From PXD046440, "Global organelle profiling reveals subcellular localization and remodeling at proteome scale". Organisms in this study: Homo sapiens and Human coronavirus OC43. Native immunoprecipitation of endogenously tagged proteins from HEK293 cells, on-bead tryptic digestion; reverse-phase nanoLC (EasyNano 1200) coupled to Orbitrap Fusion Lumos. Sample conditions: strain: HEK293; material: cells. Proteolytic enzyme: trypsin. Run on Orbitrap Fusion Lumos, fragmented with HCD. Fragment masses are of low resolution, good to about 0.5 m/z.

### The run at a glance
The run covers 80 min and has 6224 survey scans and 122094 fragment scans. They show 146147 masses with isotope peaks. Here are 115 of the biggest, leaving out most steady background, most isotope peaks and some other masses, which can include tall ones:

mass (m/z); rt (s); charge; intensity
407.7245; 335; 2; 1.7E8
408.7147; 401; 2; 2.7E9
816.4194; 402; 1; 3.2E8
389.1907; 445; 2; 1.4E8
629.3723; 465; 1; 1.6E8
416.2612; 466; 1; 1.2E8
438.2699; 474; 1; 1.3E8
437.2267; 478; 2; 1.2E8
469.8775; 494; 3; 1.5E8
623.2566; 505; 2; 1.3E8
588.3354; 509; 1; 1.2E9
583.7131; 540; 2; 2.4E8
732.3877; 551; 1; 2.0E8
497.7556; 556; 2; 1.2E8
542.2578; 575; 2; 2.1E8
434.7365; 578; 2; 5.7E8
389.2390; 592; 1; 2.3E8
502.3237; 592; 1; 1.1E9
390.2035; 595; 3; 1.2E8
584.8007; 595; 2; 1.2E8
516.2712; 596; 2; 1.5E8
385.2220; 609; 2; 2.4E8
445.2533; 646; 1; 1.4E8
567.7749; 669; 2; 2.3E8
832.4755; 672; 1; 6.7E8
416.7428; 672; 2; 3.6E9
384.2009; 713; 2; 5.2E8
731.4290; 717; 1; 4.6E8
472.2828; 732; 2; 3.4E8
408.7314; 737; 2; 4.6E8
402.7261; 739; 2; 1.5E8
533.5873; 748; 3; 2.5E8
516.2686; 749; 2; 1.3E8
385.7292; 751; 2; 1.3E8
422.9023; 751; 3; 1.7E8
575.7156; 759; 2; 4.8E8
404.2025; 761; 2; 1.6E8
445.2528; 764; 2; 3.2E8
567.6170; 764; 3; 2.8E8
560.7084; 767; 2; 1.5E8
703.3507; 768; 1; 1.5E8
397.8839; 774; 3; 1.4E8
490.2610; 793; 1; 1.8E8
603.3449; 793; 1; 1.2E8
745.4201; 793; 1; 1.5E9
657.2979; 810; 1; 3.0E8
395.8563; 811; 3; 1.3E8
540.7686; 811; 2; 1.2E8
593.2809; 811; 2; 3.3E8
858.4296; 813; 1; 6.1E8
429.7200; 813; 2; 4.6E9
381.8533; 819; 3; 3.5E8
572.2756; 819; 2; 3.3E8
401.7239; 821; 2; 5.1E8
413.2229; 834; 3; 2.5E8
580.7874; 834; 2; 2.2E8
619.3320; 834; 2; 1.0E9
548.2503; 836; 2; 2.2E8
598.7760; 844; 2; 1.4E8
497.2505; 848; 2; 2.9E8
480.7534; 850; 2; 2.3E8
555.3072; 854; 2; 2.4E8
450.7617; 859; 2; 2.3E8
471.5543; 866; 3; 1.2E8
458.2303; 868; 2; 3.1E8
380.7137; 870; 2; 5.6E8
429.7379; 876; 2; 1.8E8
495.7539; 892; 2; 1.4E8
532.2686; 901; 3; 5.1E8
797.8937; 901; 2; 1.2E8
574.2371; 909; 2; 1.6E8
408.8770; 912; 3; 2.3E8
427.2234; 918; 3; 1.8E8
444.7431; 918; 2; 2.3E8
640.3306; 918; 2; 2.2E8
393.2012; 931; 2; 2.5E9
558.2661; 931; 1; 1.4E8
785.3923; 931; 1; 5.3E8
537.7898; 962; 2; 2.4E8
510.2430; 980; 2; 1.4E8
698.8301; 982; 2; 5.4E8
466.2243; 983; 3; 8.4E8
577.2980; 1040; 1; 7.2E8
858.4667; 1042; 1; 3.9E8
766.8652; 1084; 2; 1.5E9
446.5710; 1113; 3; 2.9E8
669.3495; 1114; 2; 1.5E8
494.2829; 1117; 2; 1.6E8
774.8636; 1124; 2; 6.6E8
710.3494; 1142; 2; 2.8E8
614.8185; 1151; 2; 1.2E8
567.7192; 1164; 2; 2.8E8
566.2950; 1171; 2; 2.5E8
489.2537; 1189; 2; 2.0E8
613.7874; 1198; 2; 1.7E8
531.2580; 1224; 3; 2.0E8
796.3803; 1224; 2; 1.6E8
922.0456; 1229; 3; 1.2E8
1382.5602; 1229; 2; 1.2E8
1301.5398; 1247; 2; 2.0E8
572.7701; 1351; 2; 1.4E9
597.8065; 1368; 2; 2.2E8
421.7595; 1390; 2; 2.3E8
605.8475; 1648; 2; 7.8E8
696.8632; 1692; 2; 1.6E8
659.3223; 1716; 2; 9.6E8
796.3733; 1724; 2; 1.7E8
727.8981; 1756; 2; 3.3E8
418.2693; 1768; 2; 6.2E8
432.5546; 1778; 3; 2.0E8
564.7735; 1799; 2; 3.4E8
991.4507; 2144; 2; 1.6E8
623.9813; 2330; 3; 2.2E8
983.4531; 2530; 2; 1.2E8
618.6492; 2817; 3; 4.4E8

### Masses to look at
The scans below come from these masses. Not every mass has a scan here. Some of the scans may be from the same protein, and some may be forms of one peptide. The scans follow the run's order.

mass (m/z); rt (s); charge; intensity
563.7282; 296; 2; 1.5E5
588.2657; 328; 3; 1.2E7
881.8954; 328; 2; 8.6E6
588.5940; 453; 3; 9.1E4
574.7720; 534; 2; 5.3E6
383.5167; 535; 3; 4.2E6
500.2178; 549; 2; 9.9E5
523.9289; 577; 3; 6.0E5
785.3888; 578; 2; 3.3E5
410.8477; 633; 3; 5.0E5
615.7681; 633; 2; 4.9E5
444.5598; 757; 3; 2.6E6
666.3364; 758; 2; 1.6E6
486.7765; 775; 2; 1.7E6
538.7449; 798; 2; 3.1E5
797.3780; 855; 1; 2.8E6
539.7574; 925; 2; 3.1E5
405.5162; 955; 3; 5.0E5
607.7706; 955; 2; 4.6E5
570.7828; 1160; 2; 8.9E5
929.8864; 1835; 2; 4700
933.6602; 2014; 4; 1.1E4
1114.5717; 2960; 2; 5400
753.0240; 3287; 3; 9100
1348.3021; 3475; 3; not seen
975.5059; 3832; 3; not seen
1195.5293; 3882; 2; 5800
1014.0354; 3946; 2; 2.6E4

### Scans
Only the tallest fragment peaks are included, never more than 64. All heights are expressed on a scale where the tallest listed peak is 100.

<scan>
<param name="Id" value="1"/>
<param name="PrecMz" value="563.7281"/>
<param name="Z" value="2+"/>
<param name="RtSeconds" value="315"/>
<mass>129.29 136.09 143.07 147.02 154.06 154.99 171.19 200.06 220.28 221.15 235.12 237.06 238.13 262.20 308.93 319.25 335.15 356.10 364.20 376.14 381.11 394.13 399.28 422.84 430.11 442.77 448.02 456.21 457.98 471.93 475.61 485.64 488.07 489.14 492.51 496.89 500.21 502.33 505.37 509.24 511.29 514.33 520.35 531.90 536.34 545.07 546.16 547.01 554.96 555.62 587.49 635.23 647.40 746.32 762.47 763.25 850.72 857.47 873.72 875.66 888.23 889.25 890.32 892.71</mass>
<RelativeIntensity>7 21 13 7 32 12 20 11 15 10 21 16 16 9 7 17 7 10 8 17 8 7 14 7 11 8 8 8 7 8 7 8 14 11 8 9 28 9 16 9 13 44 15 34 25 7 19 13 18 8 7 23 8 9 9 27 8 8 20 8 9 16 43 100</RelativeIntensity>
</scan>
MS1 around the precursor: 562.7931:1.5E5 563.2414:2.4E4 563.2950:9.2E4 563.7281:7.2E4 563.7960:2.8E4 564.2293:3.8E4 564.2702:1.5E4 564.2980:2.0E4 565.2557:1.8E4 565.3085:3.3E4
What each peak is: 147.02 y1+ | 262.20 y2+ | 319.25 y3+ | 376.14 y4+ | 536.34 y5+ | 635.23 y6+ | 763.25 y7+ | 892.71 y8+ | 520.35 y9++ | 235.12 b2+ | 364.20 b3+ | 129.29 y1-H2O+ | 746.32 y7-NH3+ | 554.96 parent-H2O++
Putative peptide: SM(ox)EQVC(cam)GGDK [confident, 99%]

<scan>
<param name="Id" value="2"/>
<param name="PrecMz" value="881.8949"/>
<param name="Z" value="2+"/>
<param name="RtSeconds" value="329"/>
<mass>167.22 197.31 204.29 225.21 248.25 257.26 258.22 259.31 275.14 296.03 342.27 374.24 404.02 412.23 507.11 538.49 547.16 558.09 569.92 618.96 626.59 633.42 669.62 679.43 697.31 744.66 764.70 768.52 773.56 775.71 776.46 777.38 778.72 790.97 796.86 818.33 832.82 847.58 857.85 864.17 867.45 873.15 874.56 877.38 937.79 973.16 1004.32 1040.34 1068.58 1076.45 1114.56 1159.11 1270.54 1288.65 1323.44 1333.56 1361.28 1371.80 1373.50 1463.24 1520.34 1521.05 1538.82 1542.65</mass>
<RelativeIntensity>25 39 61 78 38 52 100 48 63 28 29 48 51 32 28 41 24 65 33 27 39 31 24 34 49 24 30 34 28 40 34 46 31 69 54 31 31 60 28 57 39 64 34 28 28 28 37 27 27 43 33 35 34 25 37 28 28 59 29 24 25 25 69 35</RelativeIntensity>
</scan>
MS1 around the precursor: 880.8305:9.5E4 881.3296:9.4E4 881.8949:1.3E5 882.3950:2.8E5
What each peak is: 275.14 y2+ | 374.24 y3+ | 1323.44 y13+ | 1538.82 y16+ | 225.21 b2+ | 296.03 b3+ | 697.31 b8+ | 1114.56 b12+ | 1288.65 b14+ | 257.26 y2-H2O+ | 1270.54 b14-H2O+ | 197.31 a2+ | 873.15 parent-H2O++
Putative peptide: HSAGSGAEESNSSSTVQK [confident, 99%]

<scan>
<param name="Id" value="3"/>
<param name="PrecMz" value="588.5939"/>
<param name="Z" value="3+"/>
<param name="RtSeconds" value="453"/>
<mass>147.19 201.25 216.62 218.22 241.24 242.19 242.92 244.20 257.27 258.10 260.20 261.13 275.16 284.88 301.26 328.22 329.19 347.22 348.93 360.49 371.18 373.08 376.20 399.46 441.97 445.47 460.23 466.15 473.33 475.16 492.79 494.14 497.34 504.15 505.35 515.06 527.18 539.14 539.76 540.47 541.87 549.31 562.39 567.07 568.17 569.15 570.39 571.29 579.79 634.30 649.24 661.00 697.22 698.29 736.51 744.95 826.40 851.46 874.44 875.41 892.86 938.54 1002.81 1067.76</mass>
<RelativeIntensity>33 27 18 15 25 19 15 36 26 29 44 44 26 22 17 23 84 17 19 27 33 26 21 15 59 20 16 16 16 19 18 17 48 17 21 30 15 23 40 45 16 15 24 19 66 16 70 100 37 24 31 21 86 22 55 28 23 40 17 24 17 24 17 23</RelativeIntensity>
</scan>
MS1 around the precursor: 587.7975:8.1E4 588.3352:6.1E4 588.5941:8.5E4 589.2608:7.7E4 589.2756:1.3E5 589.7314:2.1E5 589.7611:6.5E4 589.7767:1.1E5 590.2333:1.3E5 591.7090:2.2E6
What each peak is: 147.19 y1+ | 275.16 y2+ | 475.16 y4+ | 562.39 y5+ | 649.24 y6+ | 736.51 y7+ | 851.46 y8+ | 938.54 y9+ | 634.30 y12++ | 497.34 b6+ | 568.17 b7+ | 284.88 b7++ | 697.22 b8+ | 826.40 b9+ | 515.06 b11++ | 257.27 y2-H2O+ | 258.10 y2-NH3+ | 549.31 b12-H2O++ | 569.15 b7+ iso1 | 698.29 b8+ iso1
Putative peptide: HSAGSGAEESN(deam)SSSTVQK [confident, 98%]

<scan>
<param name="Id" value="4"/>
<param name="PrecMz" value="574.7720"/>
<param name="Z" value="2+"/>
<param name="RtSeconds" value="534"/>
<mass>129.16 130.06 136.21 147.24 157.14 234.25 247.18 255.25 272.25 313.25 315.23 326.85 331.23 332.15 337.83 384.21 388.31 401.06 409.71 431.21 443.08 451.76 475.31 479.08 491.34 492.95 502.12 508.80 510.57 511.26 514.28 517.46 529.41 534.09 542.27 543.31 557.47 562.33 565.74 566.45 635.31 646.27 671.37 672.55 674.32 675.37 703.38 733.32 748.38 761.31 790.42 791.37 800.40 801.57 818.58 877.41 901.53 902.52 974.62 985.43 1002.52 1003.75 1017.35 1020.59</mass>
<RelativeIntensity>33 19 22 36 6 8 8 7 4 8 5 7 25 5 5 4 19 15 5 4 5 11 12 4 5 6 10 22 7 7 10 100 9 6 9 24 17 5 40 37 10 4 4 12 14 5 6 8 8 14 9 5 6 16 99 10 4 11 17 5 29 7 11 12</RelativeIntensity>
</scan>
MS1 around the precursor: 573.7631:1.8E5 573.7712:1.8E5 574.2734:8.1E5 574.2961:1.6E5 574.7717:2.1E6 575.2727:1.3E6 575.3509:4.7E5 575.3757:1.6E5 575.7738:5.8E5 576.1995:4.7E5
What each peak is: 147.24 y1+ | 234.25 y2+ | 331.23 y3+ | 388.31 y4+ | 475.31 y5+ | 635.31 y6+ | 748.38 y7+ | 877.41 y8+ | 517.46 y9++ | 272.25 b2+ | 514.28 b4+ | 674.32 b5+ | 761.31 b6+ | 818.58 b7+ | 1002.52 b9+ | 129.16 y1-H2O+ | 313.25 y3-H2O+ | 255.25 b2-NH3+ | 384.21 b3-NH3+ | 800.40 b7-H2O+ | 985.43 b9-NH3+ | 790.42 a7+ | 565.74 parent-H2O++ | 675.37 b5+ iso1
Putative peptide: DRELC(cam)SGPSK [confident, 99%]

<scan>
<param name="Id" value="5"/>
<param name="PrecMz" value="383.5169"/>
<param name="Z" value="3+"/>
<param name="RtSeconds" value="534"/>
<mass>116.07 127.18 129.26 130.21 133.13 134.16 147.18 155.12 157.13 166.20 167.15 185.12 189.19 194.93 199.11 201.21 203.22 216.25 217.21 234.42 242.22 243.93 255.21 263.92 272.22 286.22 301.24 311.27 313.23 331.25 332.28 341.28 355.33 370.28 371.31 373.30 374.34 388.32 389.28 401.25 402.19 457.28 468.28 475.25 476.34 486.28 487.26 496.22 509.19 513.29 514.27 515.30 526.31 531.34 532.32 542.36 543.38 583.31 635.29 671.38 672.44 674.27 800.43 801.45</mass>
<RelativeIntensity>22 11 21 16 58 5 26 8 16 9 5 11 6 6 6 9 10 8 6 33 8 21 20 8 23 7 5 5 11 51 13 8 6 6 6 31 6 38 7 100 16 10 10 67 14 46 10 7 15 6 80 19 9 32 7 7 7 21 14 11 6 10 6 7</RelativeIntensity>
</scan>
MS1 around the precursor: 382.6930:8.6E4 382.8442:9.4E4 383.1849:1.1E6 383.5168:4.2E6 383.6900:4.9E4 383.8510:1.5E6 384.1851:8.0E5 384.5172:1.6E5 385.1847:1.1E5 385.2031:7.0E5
The same neutral mass as scan 4, in a different charge state and at about the same time. Recurring here: scan 4's b2+, b4+, b5+, y1+, y3+, y4+, y5+ and y6+.
What each peak is: 147.18 y1+ | 331.25 y3+ | 166.20 y3++ | 388.32 y4+ | 475.25 y5+ | 635.29 y6+ | 272.22 b2+ | 401.25 b3+ | 201.21 b3++ | 514.27 b4+ | 674.27 b5+ | 129.26 y1-H2O+ | 216.25 y2-H2O+ | 313.23 y3-H2O+ | 370.28 y4-H2O+ | 457.28 y5-H2O+ | 255.21 b2-NH3+ | 496.22 b4-H2O+ | 800.43 b7-H2O+ | 373.30 a3+ | 486.28 a4+ | 389.28 y4+ iso1 | 402.19 b3+ iso1 | 476.34 y5+ iso1 | 515.30 b4+ iso1
Putative peptide: DRELC(cam)SGPSK [confident, 99%]

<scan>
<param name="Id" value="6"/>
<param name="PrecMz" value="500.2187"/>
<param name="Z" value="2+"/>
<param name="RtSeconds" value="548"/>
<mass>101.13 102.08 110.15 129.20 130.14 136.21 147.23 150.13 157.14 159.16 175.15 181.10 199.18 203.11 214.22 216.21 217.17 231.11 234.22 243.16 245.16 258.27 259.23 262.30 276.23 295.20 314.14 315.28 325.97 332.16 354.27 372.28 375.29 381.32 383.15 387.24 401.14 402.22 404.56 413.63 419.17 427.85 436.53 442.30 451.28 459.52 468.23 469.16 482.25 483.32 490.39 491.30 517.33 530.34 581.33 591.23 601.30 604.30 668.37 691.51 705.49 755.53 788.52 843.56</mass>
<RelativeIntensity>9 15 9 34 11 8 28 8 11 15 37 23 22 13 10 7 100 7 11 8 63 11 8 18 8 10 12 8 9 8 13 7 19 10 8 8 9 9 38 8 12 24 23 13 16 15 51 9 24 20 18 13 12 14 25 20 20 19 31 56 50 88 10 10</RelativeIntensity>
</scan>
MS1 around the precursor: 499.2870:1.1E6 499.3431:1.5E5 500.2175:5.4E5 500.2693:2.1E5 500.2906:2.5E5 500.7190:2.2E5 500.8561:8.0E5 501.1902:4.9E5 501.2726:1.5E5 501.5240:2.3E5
What each peak is: 147.23 y1+ | 234.22 y2+ | 381.32 y3+ | 468.23 y4+ | 581.33 y5+ | 668.37 y6+ | 755.53 y7+ | 245.16 b2+ | 332.16 b3+ | 419.17 b4+ | 129.20 y1-H2O+ | 216.21 y2-H2O+ | 451.28 y4-NH3+ | 314.14 b3-H2O+ | 401.14 b4-H2O+ | 601.30 b6-H2O+ | 217.17 a2+ | 469.16 y4+ iso1
Putative peptide: DESSLSM(ox)SK [confident, 99%]

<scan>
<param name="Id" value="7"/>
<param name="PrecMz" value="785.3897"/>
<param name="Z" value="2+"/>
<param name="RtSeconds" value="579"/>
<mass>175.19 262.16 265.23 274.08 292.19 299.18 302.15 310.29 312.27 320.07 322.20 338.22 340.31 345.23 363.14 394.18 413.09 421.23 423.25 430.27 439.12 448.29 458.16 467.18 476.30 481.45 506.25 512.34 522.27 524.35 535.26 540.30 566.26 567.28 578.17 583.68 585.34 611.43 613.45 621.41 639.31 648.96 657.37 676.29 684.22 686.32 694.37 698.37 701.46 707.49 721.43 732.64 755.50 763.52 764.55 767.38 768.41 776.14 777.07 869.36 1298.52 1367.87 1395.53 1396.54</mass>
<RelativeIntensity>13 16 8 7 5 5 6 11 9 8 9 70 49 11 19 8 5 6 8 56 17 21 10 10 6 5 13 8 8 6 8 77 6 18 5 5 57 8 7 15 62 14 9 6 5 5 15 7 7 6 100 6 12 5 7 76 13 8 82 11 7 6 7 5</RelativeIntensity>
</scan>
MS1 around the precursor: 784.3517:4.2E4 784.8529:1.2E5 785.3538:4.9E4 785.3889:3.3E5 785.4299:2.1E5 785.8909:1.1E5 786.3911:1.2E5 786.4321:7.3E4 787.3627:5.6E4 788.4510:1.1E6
What each peak is: 175.19 y1+ | 274.08 y2+ | 701.46 y6+ | 621.41 y11++ | 1298.52 y12+ | 707.49 y13++ | 430.27 b4+ | 869.36 b8+ | 648.96 b12++ | 613.45 y5-NH3+ | 312.27 b3-NH3+ | 413.09 b4-NH3+
Putative peptide: RDGTSSQHAENLVR [confident, 99%]

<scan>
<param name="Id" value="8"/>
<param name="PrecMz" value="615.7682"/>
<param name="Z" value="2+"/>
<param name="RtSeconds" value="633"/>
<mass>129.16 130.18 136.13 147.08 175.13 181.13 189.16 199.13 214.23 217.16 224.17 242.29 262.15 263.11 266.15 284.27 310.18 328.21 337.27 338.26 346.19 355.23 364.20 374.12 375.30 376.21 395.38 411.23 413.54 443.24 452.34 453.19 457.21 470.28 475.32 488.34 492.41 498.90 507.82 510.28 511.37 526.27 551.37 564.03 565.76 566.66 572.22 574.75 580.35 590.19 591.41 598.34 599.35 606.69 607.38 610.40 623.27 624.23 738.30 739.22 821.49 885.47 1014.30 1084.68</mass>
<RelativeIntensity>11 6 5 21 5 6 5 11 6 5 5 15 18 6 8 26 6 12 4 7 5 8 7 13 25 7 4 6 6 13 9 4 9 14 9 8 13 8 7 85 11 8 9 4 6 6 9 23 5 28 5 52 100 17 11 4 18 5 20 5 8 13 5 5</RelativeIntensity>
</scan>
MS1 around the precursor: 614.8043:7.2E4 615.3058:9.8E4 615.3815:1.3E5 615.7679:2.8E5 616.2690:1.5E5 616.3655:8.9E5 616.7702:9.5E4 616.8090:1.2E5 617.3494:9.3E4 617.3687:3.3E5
What each peak is: 147.08 y1+ | 284.27 y2+ | 510.28 y4+ | 623.27 y5+ | 738.30 y6+ | 885.47 y7+ | 443.24 y7++ | 1014.30 y8+ | 507.82 y8++ | 551.37 y9++ | 217.16 b2+ | 346.19 b3+ | 129.16 y1-H2O+ | 266.15 y2-H2O+ | 498.90 y8-H2O++ | 199.13 b2-H2O+ | 328.21 b3-H2O+ | 475.32 b4-H2O+ | 590.19 b5-H2O+ | 189.16 a2+ | 606.69 parent-H2O++ | 511.37 y4+ iso1 | 624.23 y5+ iso1 | 739.22 y6+ iso1
Putative peptide: ESEM(ox)DLPEHK [confident, 99%]

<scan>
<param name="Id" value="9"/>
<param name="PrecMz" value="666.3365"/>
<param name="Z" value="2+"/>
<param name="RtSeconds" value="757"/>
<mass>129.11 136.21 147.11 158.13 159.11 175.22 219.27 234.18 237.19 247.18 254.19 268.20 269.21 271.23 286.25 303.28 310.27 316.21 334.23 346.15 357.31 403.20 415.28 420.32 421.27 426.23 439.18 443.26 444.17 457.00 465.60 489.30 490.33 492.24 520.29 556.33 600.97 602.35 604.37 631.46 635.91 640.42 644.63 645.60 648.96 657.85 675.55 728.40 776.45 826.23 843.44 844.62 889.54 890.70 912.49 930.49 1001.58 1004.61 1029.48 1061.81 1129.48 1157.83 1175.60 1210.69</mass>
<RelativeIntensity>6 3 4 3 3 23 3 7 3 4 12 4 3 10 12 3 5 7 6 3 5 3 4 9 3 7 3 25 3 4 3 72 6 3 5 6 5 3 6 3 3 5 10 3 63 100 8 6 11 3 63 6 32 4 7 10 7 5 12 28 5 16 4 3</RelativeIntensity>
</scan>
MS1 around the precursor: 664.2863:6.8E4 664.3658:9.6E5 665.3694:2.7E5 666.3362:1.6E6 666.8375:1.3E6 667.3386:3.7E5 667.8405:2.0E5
What each peak is: 175.22 y1+ | 303.28 y2+ | 489.30 y4+ | 604.37 y5+ | 675.55 y6+ | 776.45 y7+ | 889.54 y8+ | 1004.61 y9+ | 271.23 b2+ | 443.26 b4+ | 556.33 b5+ | 728.40 b7+ | 843.44 b8+ | 930.49 b9+ | 1029.48 b10+ | 158.13 y1-NH3+ | 286.25 y2-NH3+ | 254.19 b2-NH3+ | 310.27 b3-H2O+ | 426.23 b4-NH3+ | 640.42 b6-NH3+ | 912.49 b9-H2O+ | 415.28 a4+ | 1001.58 a10+ | 444.17 b4+ iso1 | 490.33 y4+ iso1 | 844.62 b8+ iso1 | 890.70 y8+ iso1
Putative peptide: NRGDLTADSVQR [confident, 99%]

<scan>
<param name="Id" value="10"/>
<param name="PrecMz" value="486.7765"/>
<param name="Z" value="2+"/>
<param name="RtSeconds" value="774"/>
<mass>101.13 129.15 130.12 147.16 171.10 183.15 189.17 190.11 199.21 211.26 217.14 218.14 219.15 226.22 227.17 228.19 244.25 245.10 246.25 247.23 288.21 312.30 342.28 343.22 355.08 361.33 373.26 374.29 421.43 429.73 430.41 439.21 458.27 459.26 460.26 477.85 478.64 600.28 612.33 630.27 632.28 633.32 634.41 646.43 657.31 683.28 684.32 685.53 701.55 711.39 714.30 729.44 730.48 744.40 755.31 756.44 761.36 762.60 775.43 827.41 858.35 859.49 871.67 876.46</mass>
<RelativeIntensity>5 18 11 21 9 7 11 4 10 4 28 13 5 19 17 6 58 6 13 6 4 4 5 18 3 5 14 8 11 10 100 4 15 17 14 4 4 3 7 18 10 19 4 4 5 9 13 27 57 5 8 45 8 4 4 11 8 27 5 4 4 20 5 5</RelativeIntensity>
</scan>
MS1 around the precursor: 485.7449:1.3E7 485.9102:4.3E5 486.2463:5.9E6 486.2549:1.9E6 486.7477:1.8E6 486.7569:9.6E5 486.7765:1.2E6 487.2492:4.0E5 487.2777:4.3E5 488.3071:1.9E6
What each peak is: 147.16 y1+ | 244.25 y2+ | 343.22 y3+ | 430.41 y4+ | 756.44 y7+ | 871.67 y8+ | 217.14 b2+ | 373.26 b3+ | 630.27 b6+ | 729.44 b7+ | 129.15 y1-H2O+ | 226.22 y2-H2O+ | 199.21 b2-H2O+ | 612.33 b6-H2O+ | 711.39 b7-H2O+ | 189.17 a2+ | 477.85 parent-H2O++ | 730.48 b7+ iso1
Putative peptide: TDRGLSVPK [tentative, 50%]; alternatively TRDGLSVPK [doubtful, 25%]
These differ by one swap of neighbours.

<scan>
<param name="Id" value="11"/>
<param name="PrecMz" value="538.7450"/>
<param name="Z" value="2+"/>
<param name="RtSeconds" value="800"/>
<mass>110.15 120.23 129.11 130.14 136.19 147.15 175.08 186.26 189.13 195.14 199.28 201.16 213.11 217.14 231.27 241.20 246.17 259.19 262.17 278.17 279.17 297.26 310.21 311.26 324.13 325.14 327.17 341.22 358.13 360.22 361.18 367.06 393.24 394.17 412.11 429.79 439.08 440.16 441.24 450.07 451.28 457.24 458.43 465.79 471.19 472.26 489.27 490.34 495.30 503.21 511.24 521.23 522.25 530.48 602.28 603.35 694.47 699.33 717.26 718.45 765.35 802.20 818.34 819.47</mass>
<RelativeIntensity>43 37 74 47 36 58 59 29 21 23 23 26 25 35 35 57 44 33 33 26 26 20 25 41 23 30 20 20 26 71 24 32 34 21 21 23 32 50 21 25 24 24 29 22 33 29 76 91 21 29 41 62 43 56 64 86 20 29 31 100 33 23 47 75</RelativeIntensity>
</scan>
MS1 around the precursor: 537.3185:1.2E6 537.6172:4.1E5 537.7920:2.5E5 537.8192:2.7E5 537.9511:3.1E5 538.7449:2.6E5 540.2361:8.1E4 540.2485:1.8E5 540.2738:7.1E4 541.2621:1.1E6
What each peak is: 175.08 y1+ | 246.17 y2+ | 489.27 y4+ | 602.28 y5+ | 818.34 y7+ | 259.19 b2+ | 457.24 b4-H2O+ | 231.27 a2+ | 360.22 y3+ or b3+ | 699.33 b6-H2O+ or y6-H2O+ | 717.26 y6+ or b6+
Putative peptide: EETDLENAR [confident, 99%]

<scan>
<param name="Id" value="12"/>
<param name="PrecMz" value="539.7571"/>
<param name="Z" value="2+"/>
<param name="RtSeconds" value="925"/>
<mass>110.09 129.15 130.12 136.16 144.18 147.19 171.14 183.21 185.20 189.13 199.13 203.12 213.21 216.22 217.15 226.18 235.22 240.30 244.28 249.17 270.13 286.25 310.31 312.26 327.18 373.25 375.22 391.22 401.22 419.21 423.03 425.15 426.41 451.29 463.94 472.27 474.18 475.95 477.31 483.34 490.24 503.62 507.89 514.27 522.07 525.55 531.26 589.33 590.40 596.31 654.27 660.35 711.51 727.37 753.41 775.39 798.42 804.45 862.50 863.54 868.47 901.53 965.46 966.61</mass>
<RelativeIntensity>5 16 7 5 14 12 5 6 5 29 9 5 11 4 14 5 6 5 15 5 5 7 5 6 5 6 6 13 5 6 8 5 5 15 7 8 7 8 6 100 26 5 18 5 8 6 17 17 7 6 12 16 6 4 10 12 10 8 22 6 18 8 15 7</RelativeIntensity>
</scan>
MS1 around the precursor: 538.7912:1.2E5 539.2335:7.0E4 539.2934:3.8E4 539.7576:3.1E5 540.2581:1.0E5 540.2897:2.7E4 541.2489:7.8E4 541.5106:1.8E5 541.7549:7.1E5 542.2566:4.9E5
What each peak is: 147.19 y1+ | 244.28 y2+ | 391.22 y3+ | 660.35 y6+ | 775.39 y7+ | 862.50 y8+ | 217.15 b2+ | 419.21 b4+ | 129.15 y1-H2O+ | 226.18 y2-H2O+ | 373.25 y3-H2O+ | 199.13 b2-H2O+ | 286.25 b3-H2O+ | 401.22 b4-H2O+ | 189.13 a2+ | 490.24 b5+ or y4+ | 589.33 b6+ or y5+ | 863.54 y8+ iso1
Putative peptide: DTSDAVVM(ox)PK [confident, 99%]

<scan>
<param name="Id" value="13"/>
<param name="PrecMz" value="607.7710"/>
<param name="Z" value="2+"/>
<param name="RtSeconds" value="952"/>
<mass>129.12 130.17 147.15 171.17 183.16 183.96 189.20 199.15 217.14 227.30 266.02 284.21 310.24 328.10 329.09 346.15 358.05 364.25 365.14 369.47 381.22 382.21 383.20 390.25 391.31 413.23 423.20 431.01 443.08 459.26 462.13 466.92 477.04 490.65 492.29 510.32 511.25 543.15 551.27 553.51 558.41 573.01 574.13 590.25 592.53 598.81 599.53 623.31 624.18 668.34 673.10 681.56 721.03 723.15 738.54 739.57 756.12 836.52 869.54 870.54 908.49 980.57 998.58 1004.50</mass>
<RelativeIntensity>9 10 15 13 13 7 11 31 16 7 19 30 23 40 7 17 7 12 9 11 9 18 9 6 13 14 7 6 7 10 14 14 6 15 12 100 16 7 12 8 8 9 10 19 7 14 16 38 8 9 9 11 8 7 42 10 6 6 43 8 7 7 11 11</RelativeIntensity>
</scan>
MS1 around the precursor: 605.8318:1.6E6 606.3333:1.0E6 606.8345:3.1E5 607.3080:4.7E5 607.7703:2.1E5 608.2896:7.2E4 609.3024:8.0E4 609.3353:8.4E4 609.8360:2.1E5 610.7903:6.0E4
Relative to scan 8, this peptide measures about 15.99 Da lighter. The peaks in common include scan 8's b2+, b3+, y1+, y2+, y4+, y5+ and y6+. Moved by the same mass: scan 8's y7+ to 869.54, y8+ to 998.58.
What each peak is: 147.15 y1+ | 284.21 y2+ | 413.23 y3+ | 510.32 y4+ | 623.31 y5+ | 738.54 y6+ | 869.54 y7+ | 998.58 y8+ | 217.14 b2+ | 346.15 b3+ | 129.12 y1-H2O+ | 130.17 y1-NH3+ | 492.29 y4-H2O+ | 980.57 y8-H2O+ | 199.15 b2-H2O+ | 328.10 b3-H2O+ | 459.26 b4-H2O+ | 574.13 b5-H2O+ | 189.20 a2+ | 598.81 parent-H2O++ | 511.25 y4+ iso1 | 624.18 y5+ iso1 | 739.57 y6+ iso1 | 870.54 y7+ iso1
Putative peptide: ESEMDLPEHK [confident, 99%]

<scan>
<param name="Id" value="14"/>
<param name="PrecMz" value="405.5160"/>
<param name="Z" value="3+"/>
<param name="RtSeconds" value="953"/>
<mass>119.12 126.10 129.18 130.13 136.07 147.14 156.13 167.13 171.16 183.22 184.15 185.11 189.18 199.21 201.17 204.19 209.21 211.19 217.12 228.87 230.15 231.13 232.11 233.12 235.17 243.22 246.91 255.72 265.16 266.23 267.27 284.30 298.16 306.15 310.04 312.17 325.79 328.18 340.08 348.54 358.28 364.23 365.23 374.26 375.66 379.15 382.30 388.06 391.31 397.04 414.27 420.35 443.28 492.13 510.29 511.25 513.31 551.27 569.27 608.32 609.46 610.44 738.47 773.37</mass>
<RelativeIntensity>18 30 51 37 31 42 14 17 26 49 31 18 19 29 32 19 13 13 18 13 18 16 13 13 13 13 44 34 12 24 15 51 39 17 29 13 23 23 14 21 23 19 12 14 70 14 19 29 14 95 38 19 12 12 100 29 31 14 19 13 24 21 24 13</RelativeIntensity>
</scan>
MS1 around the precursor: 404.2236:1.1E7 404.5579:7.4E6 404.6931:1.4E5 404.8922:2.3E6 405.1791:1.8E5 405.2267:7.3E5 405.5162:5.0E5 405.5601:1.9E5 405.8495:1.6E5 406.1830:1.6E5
Same neutral mass as scan 13, in a different charge state and at about the same time. Shared peaks include scan 13's b2+, y1+, y2+, y4+ and y6+.
What each peak is: 147.14 y1+ | 284.30 y2+ | 510.29 y4+ | 255.72 y4++ | 312.17 y5++ | 738.47 y6+ | 246.91 y6+++ | 217.12 b2+ | 129.18 y1-H2O+ | 266.23 y2-H2O+ | 199.21 b2-H2O+ | 189.18 a2+ | 511.25 y4+ iso1
Putative peptide: ESEMDLPEHK [confident, 99%]

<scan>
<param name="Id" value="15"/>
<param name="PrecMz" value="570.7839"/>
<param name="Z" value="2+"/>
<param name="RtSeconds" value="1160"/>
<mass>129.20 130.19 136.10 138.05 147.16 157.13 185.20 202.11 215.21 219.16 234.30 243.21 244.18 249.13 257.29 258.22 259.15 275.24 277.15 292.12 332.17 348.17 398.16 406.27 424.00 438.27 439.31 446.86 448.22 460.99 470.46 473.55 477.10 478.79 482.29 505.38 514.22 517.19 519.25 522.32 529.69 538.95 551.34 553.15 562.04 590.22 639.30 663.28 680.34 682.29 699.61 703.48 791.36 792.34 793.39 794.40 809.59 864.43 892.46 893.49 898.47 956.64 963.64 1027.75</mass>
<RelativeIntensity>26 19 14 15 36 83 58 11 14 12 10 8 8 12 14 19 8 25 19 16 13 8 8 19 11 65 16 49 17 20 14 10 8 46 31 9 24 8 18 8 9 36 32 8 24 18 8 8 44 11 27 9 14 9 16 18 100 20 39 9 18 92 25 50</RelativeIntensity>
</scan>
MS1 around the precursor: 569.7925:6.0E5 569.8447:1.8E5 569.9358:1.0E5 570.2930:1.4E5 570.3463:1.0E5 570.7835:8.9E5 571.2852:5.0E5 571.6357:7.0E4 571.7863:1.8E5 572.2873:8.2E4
What each peak is: 147.16 y1+ | 275.24 y2+ | 438.27 y3+ | 551.34 y4+ | 680.34 y5+ | 809.59 y6+ | 956.64 y7+ | 478.79 y7++ | 1027.75 y8+ | 185.20 b2+ | 332.17 b3+ | 590.22 b5+ | 703.48 b6+ | 129.20 y1-H2O+ | 257.29 y2-H2O+ | 258.22 y2-NH3+ | 663.28 y5-NH3+ | 157.13 a2+ | 562.04 parent-H2O++ | 136.10 imm. Y | 439.31 y3+ iso1
Putative peptide: LAM(ox)EEIYQK [confident, 99%]

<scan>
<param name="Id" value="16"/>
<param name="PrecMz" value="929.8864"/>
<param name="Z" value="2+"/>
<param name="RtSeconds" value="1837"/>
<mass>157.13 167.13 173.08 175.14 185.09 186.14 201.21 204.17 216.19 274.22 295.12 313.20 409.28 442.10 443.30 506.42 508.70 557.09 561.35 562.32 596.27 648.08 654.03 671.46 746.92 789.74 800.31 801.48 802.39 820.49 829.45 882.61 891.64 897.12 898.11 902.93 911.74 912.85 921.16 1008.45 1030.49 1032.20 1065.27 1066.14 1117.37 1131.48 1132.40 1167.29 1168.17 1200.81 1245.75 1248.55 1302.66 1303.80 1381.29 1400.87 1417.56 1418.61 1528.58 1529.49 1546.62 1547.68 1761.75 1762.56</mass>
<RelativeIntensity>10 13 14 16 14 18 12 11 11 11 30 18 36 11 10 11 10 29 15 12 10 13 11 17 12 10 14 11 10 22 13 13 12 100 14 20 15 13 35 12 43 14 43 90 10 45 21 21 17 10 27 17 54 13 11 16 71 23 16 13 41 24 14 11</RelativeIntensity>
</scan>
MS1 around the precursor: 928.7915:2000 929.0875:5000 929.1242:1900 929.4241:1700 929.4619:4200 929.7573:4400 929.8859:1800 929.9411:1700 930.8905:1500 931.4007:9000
What each peak is: 175.14 y1+ | 409.28 y3+ | 671.46 y5+ | 800.31 y6+ | 1030.49 y8+ | 1131.48 y9+ | 1245.75 y10+ | 1302.66 y11+ | 1417.56 y12+ | 1546.62 y13+ | 1761.75 y15+ | 185.09 b2+ | 313.20 b3+ | 442.10 b4+ | 557.09 b5+ | 829.45 b8+ | 1528.58 y13-H2O+ | 167.13 b2-H2O+ | 295.12 b3-H2O+ | 596.27 b6-H2O+ | 157.13 a2+ or y1-H2O+ | 921.16 parent-H2O++ | 1132.40 y9+ iso1 | 1303.80 y11+ iso1 | 1418.61 y12+ iso1 | 1529.49 y13-H2O+ iso1 | 1547.68 y13+ iso1 | 1762.56 y15+ iso1
Putative peptide: PSQEDGNTTEEFDSFR [confident, 99%]

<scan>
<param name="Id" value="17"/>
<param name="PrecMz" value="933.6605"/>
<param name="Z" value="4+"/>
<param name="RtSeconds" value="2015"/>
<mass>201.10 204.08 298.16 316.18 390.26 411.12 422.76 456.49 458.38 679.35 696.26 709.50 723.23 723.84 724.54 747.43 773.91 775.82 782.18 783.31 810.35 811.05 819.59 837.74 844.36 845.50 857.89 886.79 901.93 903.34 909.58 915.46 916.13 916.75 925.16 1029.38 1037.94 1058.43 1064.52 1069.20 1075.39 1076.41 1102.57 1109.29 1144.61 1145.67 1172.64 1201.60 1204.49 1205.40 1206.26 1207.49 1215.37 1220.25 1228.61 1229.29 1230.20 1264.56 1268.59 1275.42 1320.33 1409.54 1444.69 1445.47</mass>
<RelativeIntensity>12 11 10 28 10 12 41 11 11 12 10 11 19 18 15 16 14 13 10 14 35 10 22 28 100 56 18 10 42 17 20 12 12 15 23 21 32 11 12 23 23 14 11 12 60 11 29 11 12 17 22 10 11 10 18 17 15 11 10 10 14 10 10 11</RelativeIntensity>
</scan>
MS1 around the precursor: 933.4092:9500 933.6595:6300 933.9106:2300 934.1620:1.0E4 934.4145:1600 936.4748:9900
What each peak is: 204.08 y2+ | 747.43 y7+ | 844.36 y8+ | 422.76 y8++ | 915.46 y9+ | 458.38 y9++ | 1075.39 y10+ | 1204.49 y11+ | 1275.42 y12+ | 1445.47 y14+ | 1215.37 y23++ | 810.35 y23+++ | 201.10 b2+ | 316.18 b3+ | 783.31 b14++ | 1037.94 b19++ | 1172.64 b22++ | 782.18 b22+++ | 1229.29 b23++ | 1264.56 b24++ | 1409.54 b26++ | 1444.69 b27++ | 1058.43 y10-NH3+ | 298.16 b3-H2O+ | 411.12 b4-H2O+ | 1220.25 b23-H2O++ | 1320.33 b25-H2O++ | 723.23 y21+++ or y14++ | 886.79 y17++ or b25+++ | 845.50 y8+ iso1 | 1076.41 y10+ iso1
Putative peptide: EADLVTTHELGHN(deam)FGAEHDPDGLAEC(cam)APNEDQGGK [leaning, 70%]; alternatively EADLVTTHELGHNFGAEHDPDGLAEC(cam)APNEDQGGK selected as M+1 [doubtful, 15%]
The extra dalton could be deamidation or an isotope peak.

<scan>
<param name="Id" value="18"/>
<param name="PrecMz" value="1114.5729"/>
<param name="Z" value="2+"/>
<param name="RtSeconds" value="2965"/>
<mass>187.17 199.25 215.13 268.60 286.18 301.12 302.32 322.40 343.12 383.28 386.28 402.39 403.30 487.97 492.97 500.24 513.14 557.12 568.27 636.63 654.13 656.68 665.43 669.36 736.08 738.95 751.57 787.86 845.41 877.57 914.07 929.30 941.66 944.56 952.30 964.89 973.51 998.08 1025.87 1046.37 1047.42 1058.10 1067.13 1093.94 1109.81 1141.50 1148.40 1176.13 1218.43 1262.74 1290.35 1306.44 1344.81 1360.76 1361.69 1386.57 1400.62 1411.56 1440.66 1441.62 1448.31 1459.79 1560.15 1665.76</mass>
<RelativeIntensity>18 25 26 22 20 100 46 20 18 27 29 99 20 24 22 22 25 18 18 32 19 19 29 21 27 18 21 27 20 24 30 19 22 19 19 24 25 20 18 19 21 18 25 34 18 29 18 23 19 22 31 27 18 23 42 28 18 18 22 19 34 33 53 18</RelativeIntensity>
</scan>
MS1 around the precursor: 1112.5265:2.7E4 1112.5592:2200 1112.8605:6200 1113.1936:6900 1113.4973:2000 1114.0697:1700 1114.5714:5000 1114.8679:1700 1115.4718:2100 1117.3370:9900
What each peak is: nothing assigned
Putative peptide: unknown

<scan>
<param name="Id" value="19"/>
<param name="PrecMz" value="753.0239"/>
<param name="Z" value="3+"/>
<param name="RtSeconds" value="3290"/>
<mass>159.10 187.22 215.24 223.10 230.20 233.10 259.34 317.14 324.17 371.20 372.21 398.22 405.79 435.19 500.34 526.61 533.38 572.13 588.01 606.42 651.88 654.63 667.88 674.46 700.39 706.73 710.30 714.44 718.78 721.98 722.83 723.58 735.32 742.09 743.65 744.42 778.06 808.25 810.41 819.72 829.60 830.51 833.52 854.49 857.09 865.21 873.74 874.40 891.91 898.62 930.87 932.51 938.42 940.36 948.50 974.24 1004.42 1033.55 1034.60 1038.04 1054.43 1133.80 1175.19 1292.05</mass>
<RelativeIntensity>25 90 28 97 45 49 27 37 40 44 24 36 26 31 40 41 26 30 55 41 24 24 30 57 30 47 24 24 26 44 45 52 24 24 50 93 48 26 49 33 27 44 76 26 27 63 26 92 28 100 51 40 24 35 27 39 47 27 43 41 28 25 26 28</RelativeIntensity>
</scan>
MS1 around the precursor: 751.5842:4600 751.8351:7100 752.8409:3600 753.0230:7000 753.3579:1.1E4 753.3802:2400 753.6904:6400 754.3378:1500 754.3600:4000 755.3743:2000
What each peak is: 435.19 y3+ | 810.41 y6+ | 405.79 y6++ | 938.42 y7+ | 588.01 y9++ | 874.40 y14++ | 930.87 y15++ | 1004.42 y16++ | 398.22 b3+ | 854.49 b14++ | 233.10 b2-H2O+ | 223.10 a2+ | 533.38 b9-H2O++ or y4-NH3+
Putative peptide: SYM(ox)LQDSLEHVQLFDLM(ox)R [confident, 99%]

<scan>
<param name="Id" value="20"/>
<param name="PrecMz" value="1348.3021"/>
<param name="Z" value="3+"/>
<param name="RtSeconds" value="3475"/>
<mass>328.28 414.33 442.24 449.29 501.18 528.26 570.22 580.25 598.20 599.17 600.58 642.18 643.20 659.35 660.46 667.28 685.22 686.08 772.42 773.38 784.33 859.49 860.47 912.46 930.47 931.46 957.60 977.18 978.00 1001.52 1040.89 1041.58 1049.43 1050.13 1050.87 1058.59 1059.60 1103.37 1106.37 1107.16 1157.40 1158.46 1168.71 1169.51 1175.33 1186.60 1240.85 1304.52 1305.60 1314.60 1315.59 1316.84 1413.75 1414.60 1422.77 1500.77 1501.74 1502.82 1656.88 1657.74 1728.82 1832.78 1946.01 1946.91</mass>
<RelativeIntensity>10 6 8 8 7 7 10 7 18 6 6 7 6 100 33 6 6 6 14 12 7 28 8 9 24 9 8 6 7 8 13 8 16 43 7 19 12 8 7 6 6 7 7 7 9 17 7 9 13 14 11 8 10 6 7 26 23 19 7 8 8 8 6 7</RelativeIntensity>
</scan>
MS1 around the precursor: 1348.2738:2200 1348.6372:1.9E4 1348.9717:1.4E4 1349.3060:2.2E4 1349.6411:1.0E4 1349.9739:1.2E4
What each peak is: 449.29 y4+ | 659.35 y6+ | 772.42 y7+ | 859.49 y8+ | 930.47 y9+ | 1001.52 y10+ | 501.18 y10++ | 1058.59 y11+ | 1186.60 y12+ | 1314.60 y13+ | 1413.75 y14+ | 1500.77 y15+ | 1656.88 y17+ | 1049.43 y22++ | 1106.37 y23++ | 528.26 b5+ | 1157.40 b10+ | 1304.52 b11+ | 1832.78 b17+ | 1946.01 b18+ | 1158.46 b22++ | 912.46 y9-H2O+ | 1168.71 y12-H2O+ | 1169.51 y12-NH3+ | 660.46 y6+ iso1 | 860.47 y8+ iso1 | 931.46 y9+ iso1 | 1059.60 y11+ iso1 | 1414.60 y14+ iso1 | 1501.74 y15+ iso1 | 1657.74 y17+ iso1 | 1946.91 b18+ iso1
Putative peptide: VTPETPC(cam)ENEFAEGSALLPGSEAGVSVQQGAASLPLGGC(cam)R [fairly confident, 90%]

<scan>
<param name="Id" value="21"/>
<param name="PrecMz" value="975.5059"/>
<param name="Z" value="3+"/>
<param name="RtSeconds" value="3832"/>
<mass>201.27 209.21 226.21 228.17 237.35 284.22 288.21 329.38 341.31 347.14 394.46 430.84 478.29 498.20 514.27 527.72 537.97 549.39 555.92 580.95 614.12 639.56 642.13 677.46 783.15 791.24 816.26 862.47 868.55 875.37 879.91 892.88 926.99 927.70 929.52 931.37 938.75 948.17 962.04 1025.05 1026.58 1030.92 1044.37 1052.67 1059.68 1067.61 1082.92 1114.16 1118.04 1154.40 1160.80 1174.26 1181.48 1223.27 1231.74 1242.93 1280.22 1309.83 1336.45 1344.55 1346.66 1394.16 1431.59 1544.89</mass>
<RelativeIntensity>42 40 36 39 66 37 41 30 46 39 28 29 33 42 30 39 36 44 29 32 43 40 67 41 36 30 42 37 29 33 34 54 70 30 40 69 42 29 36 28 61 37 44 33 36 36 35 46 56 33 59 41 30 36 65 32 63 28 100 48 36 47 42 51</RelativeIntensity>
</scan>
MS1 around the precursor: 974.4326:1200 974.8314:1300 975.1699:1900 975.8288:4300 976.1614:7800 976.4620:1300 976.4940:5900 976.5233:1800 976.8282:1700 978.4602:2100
What each peak is: nothing assigned
Putative peptide: unidentified

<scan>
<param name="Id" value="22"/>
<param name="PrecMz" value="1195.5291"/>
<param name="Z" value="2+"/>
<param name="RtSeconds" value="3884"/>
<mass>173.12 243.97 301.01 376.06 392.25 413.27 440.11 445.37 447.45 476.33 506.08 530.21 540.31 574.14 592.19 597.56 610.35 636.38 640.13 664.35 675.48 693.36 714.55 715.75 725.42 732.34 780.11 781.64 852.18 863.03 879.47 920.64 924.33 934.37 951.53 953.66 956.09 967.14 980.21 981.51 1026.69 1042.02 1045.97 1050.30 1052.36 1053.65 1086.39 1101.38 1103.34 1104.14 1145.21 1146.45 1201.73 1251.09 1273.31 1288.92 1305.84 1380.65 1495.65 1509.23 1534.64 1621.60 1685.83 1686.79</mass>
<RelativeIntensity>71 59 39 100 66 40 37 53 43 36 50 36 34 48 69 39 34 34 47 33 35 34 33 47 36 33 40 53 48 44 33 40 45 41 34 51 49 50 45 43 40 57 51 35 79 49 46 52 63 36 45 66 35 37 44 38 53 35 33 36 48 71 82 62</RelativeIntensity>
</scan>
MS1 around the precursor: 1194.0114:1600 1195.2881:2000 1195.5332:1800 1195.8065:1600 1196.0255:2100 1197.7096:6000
What each peak is: 506.08 y4+ | 852.18 y7+ | 981.51 y8+ | 1052.36 y9+ | 1685.83 y15+ | 592.19 b5+ | 574.14 b5-H2O+ | 934.37 b8-H2O+ | 173.12 a2+ | 1686.79 y15+ iso1
Putative peptide: SIEDFISC(cam)LDSAAEAC(cam)DIM(ox)VK [fairly confident, 90%]

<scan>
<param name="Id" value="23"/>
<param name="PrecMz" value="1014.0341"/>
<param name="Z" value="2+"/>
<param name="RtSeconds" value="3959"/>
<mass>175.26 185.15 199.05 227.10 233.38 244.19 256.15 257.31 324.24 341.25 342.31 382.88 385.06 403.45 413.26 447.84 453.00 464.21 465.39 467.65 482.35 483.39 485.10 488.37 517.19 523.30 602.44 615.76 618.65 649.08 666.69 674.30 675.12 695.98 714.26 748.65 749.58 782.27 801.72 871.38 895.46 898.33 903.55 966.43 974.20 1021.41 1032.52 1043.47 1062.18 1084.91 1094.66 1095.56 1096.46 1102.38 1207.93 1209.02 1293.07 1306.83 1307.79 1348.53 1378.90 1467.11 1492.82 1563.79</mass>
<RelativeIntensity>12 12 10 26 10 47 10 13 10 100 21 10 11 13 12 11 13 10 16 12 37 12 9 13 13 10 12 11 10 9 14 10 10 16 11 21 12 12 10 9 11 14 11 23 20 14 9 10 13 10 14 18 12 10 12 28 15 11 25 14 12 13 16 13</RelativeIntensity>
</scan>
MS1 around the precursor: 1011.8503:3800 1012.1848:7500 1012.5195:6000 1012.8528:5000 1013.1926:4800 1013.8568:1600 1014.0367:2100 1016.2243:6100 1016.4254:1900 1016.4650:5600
What each peak is: 175.26 y1+ | 482.35 y4+ | 895.46 y8+ | 966.43 y9+ | 1095.56 y10+ | 1307.79 y12+ | 1378.90 y13+ | 1492.82 y14+ | 1563.79 y15+ | 464.21 b4+ | 517.19 b5-H2O+ | 1043.47 b10-H2O+ | 483.39 y4+ iso1 | 1096.46 y10+ iso1
Putative peptide: ANDYANAVLQ(deam)ALSNVPPLR [fairly confident, 95%]

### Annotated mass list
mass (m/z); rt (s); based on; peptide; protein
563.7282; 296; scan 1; SM(ox)EQVC(cam)GGDK; ATL2
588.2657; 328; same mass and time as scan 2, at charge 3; HSAGSGAEESNSSSTVQK; C1orf174
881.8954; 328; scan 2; HSAGSGAEESNSSSTVQK; C1orf174
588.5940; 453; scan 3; HSAGSGAEESN(deam)SSSTVQK; C1orf174
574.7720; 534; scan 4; DRELC(cam)SGPSK; MPG
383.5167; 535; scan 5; DRELC(cam)SGPSK; MPG
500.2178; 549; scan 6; DESSLSM(ox)SK; OSBPL8
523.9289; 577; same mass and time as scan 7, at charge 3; RDGTSSQHAENLVR; DYNC2I1
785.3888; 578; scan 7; RDGTSSQHAENLVR; DYNC2I1
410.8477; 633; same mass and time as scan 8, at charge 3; ESEM(ox)DLPEHK; DYNC2I1
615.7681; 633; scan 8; ESEM(ox)DLPEHK; DYNC2I1
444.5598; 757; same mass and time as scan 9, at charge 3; NRGDLTADSVQR; CAMLG
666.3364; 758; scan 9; NRGDLTADSVQR; CAMLG
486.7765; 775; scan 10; TDRGLSVPK (only a guess); -
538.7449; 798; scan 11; EETDLENAR; DYNC2I1
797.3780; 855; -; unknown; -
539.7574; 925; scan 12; DTSDAVVM(ox)PK; DYNC2I1
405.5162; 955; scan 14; ESEMDLPEHK; DYNC2I1
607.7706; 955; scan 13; ESEMDLPEHK; DYNC2I1
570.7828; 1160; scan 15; LAM(ox)EEIYQK; ATL2
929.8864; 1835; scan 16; PSQEDGNTTEEFDSFR; CAMLG
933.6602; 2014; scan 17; EADLVTTHELGHN(deam)FGAEHDPDGLAEC(cam)APNEDQGGK (uncertain); ADAM17
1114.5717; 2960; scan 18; unknown; -
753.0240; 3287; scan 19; SYM(ox)LQDSLEHVQLFDLM(ox)R; CLK3
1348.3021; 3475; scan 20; VTPETPC(cam)ENEFAEGSALLPGSEAGVSVQQGAASLPLGGC(cam)R; C1orf174
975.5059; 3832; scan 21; unknown; -
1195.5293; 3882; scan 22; SIEDFISC(cam)LDSAAEAC(cam)DIM(ox)VK; UFL1
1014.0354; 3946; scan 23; ANDYANAVLQ(deam)ALSNVPPLR; USP39

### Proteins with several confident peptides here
- Scans 1 and 15: 2 peptides of Atlastin-2 (ATL2, Q8NHH9). These scans cover residues 226-234 and 397-406 of its 583 residues.
- Scans 2, 3 and 20: 2 peptides of UPF0688 protein C1orf174 (C1orf174, Q8IYL3). These scans cover residues 86-125 and 144-161 of its 243 residues.
- Scans 7, 8, 11, 12, 13 and 14: 4 peptides of Cytoplasmic dynein 2 intermediate chain 1 (DYNC2I1, Q8WVS4). These scans cover residues 44-53, 306-319, 358-366 and 573-582 of its 1066 residues.
- Scans 9 and 16: 2 peptides of Guided entry of tail-anchored proteins factor CAMLG (CAMLG, P49069). These scans cover residues 135-146 and 174-189 of its 296 residues.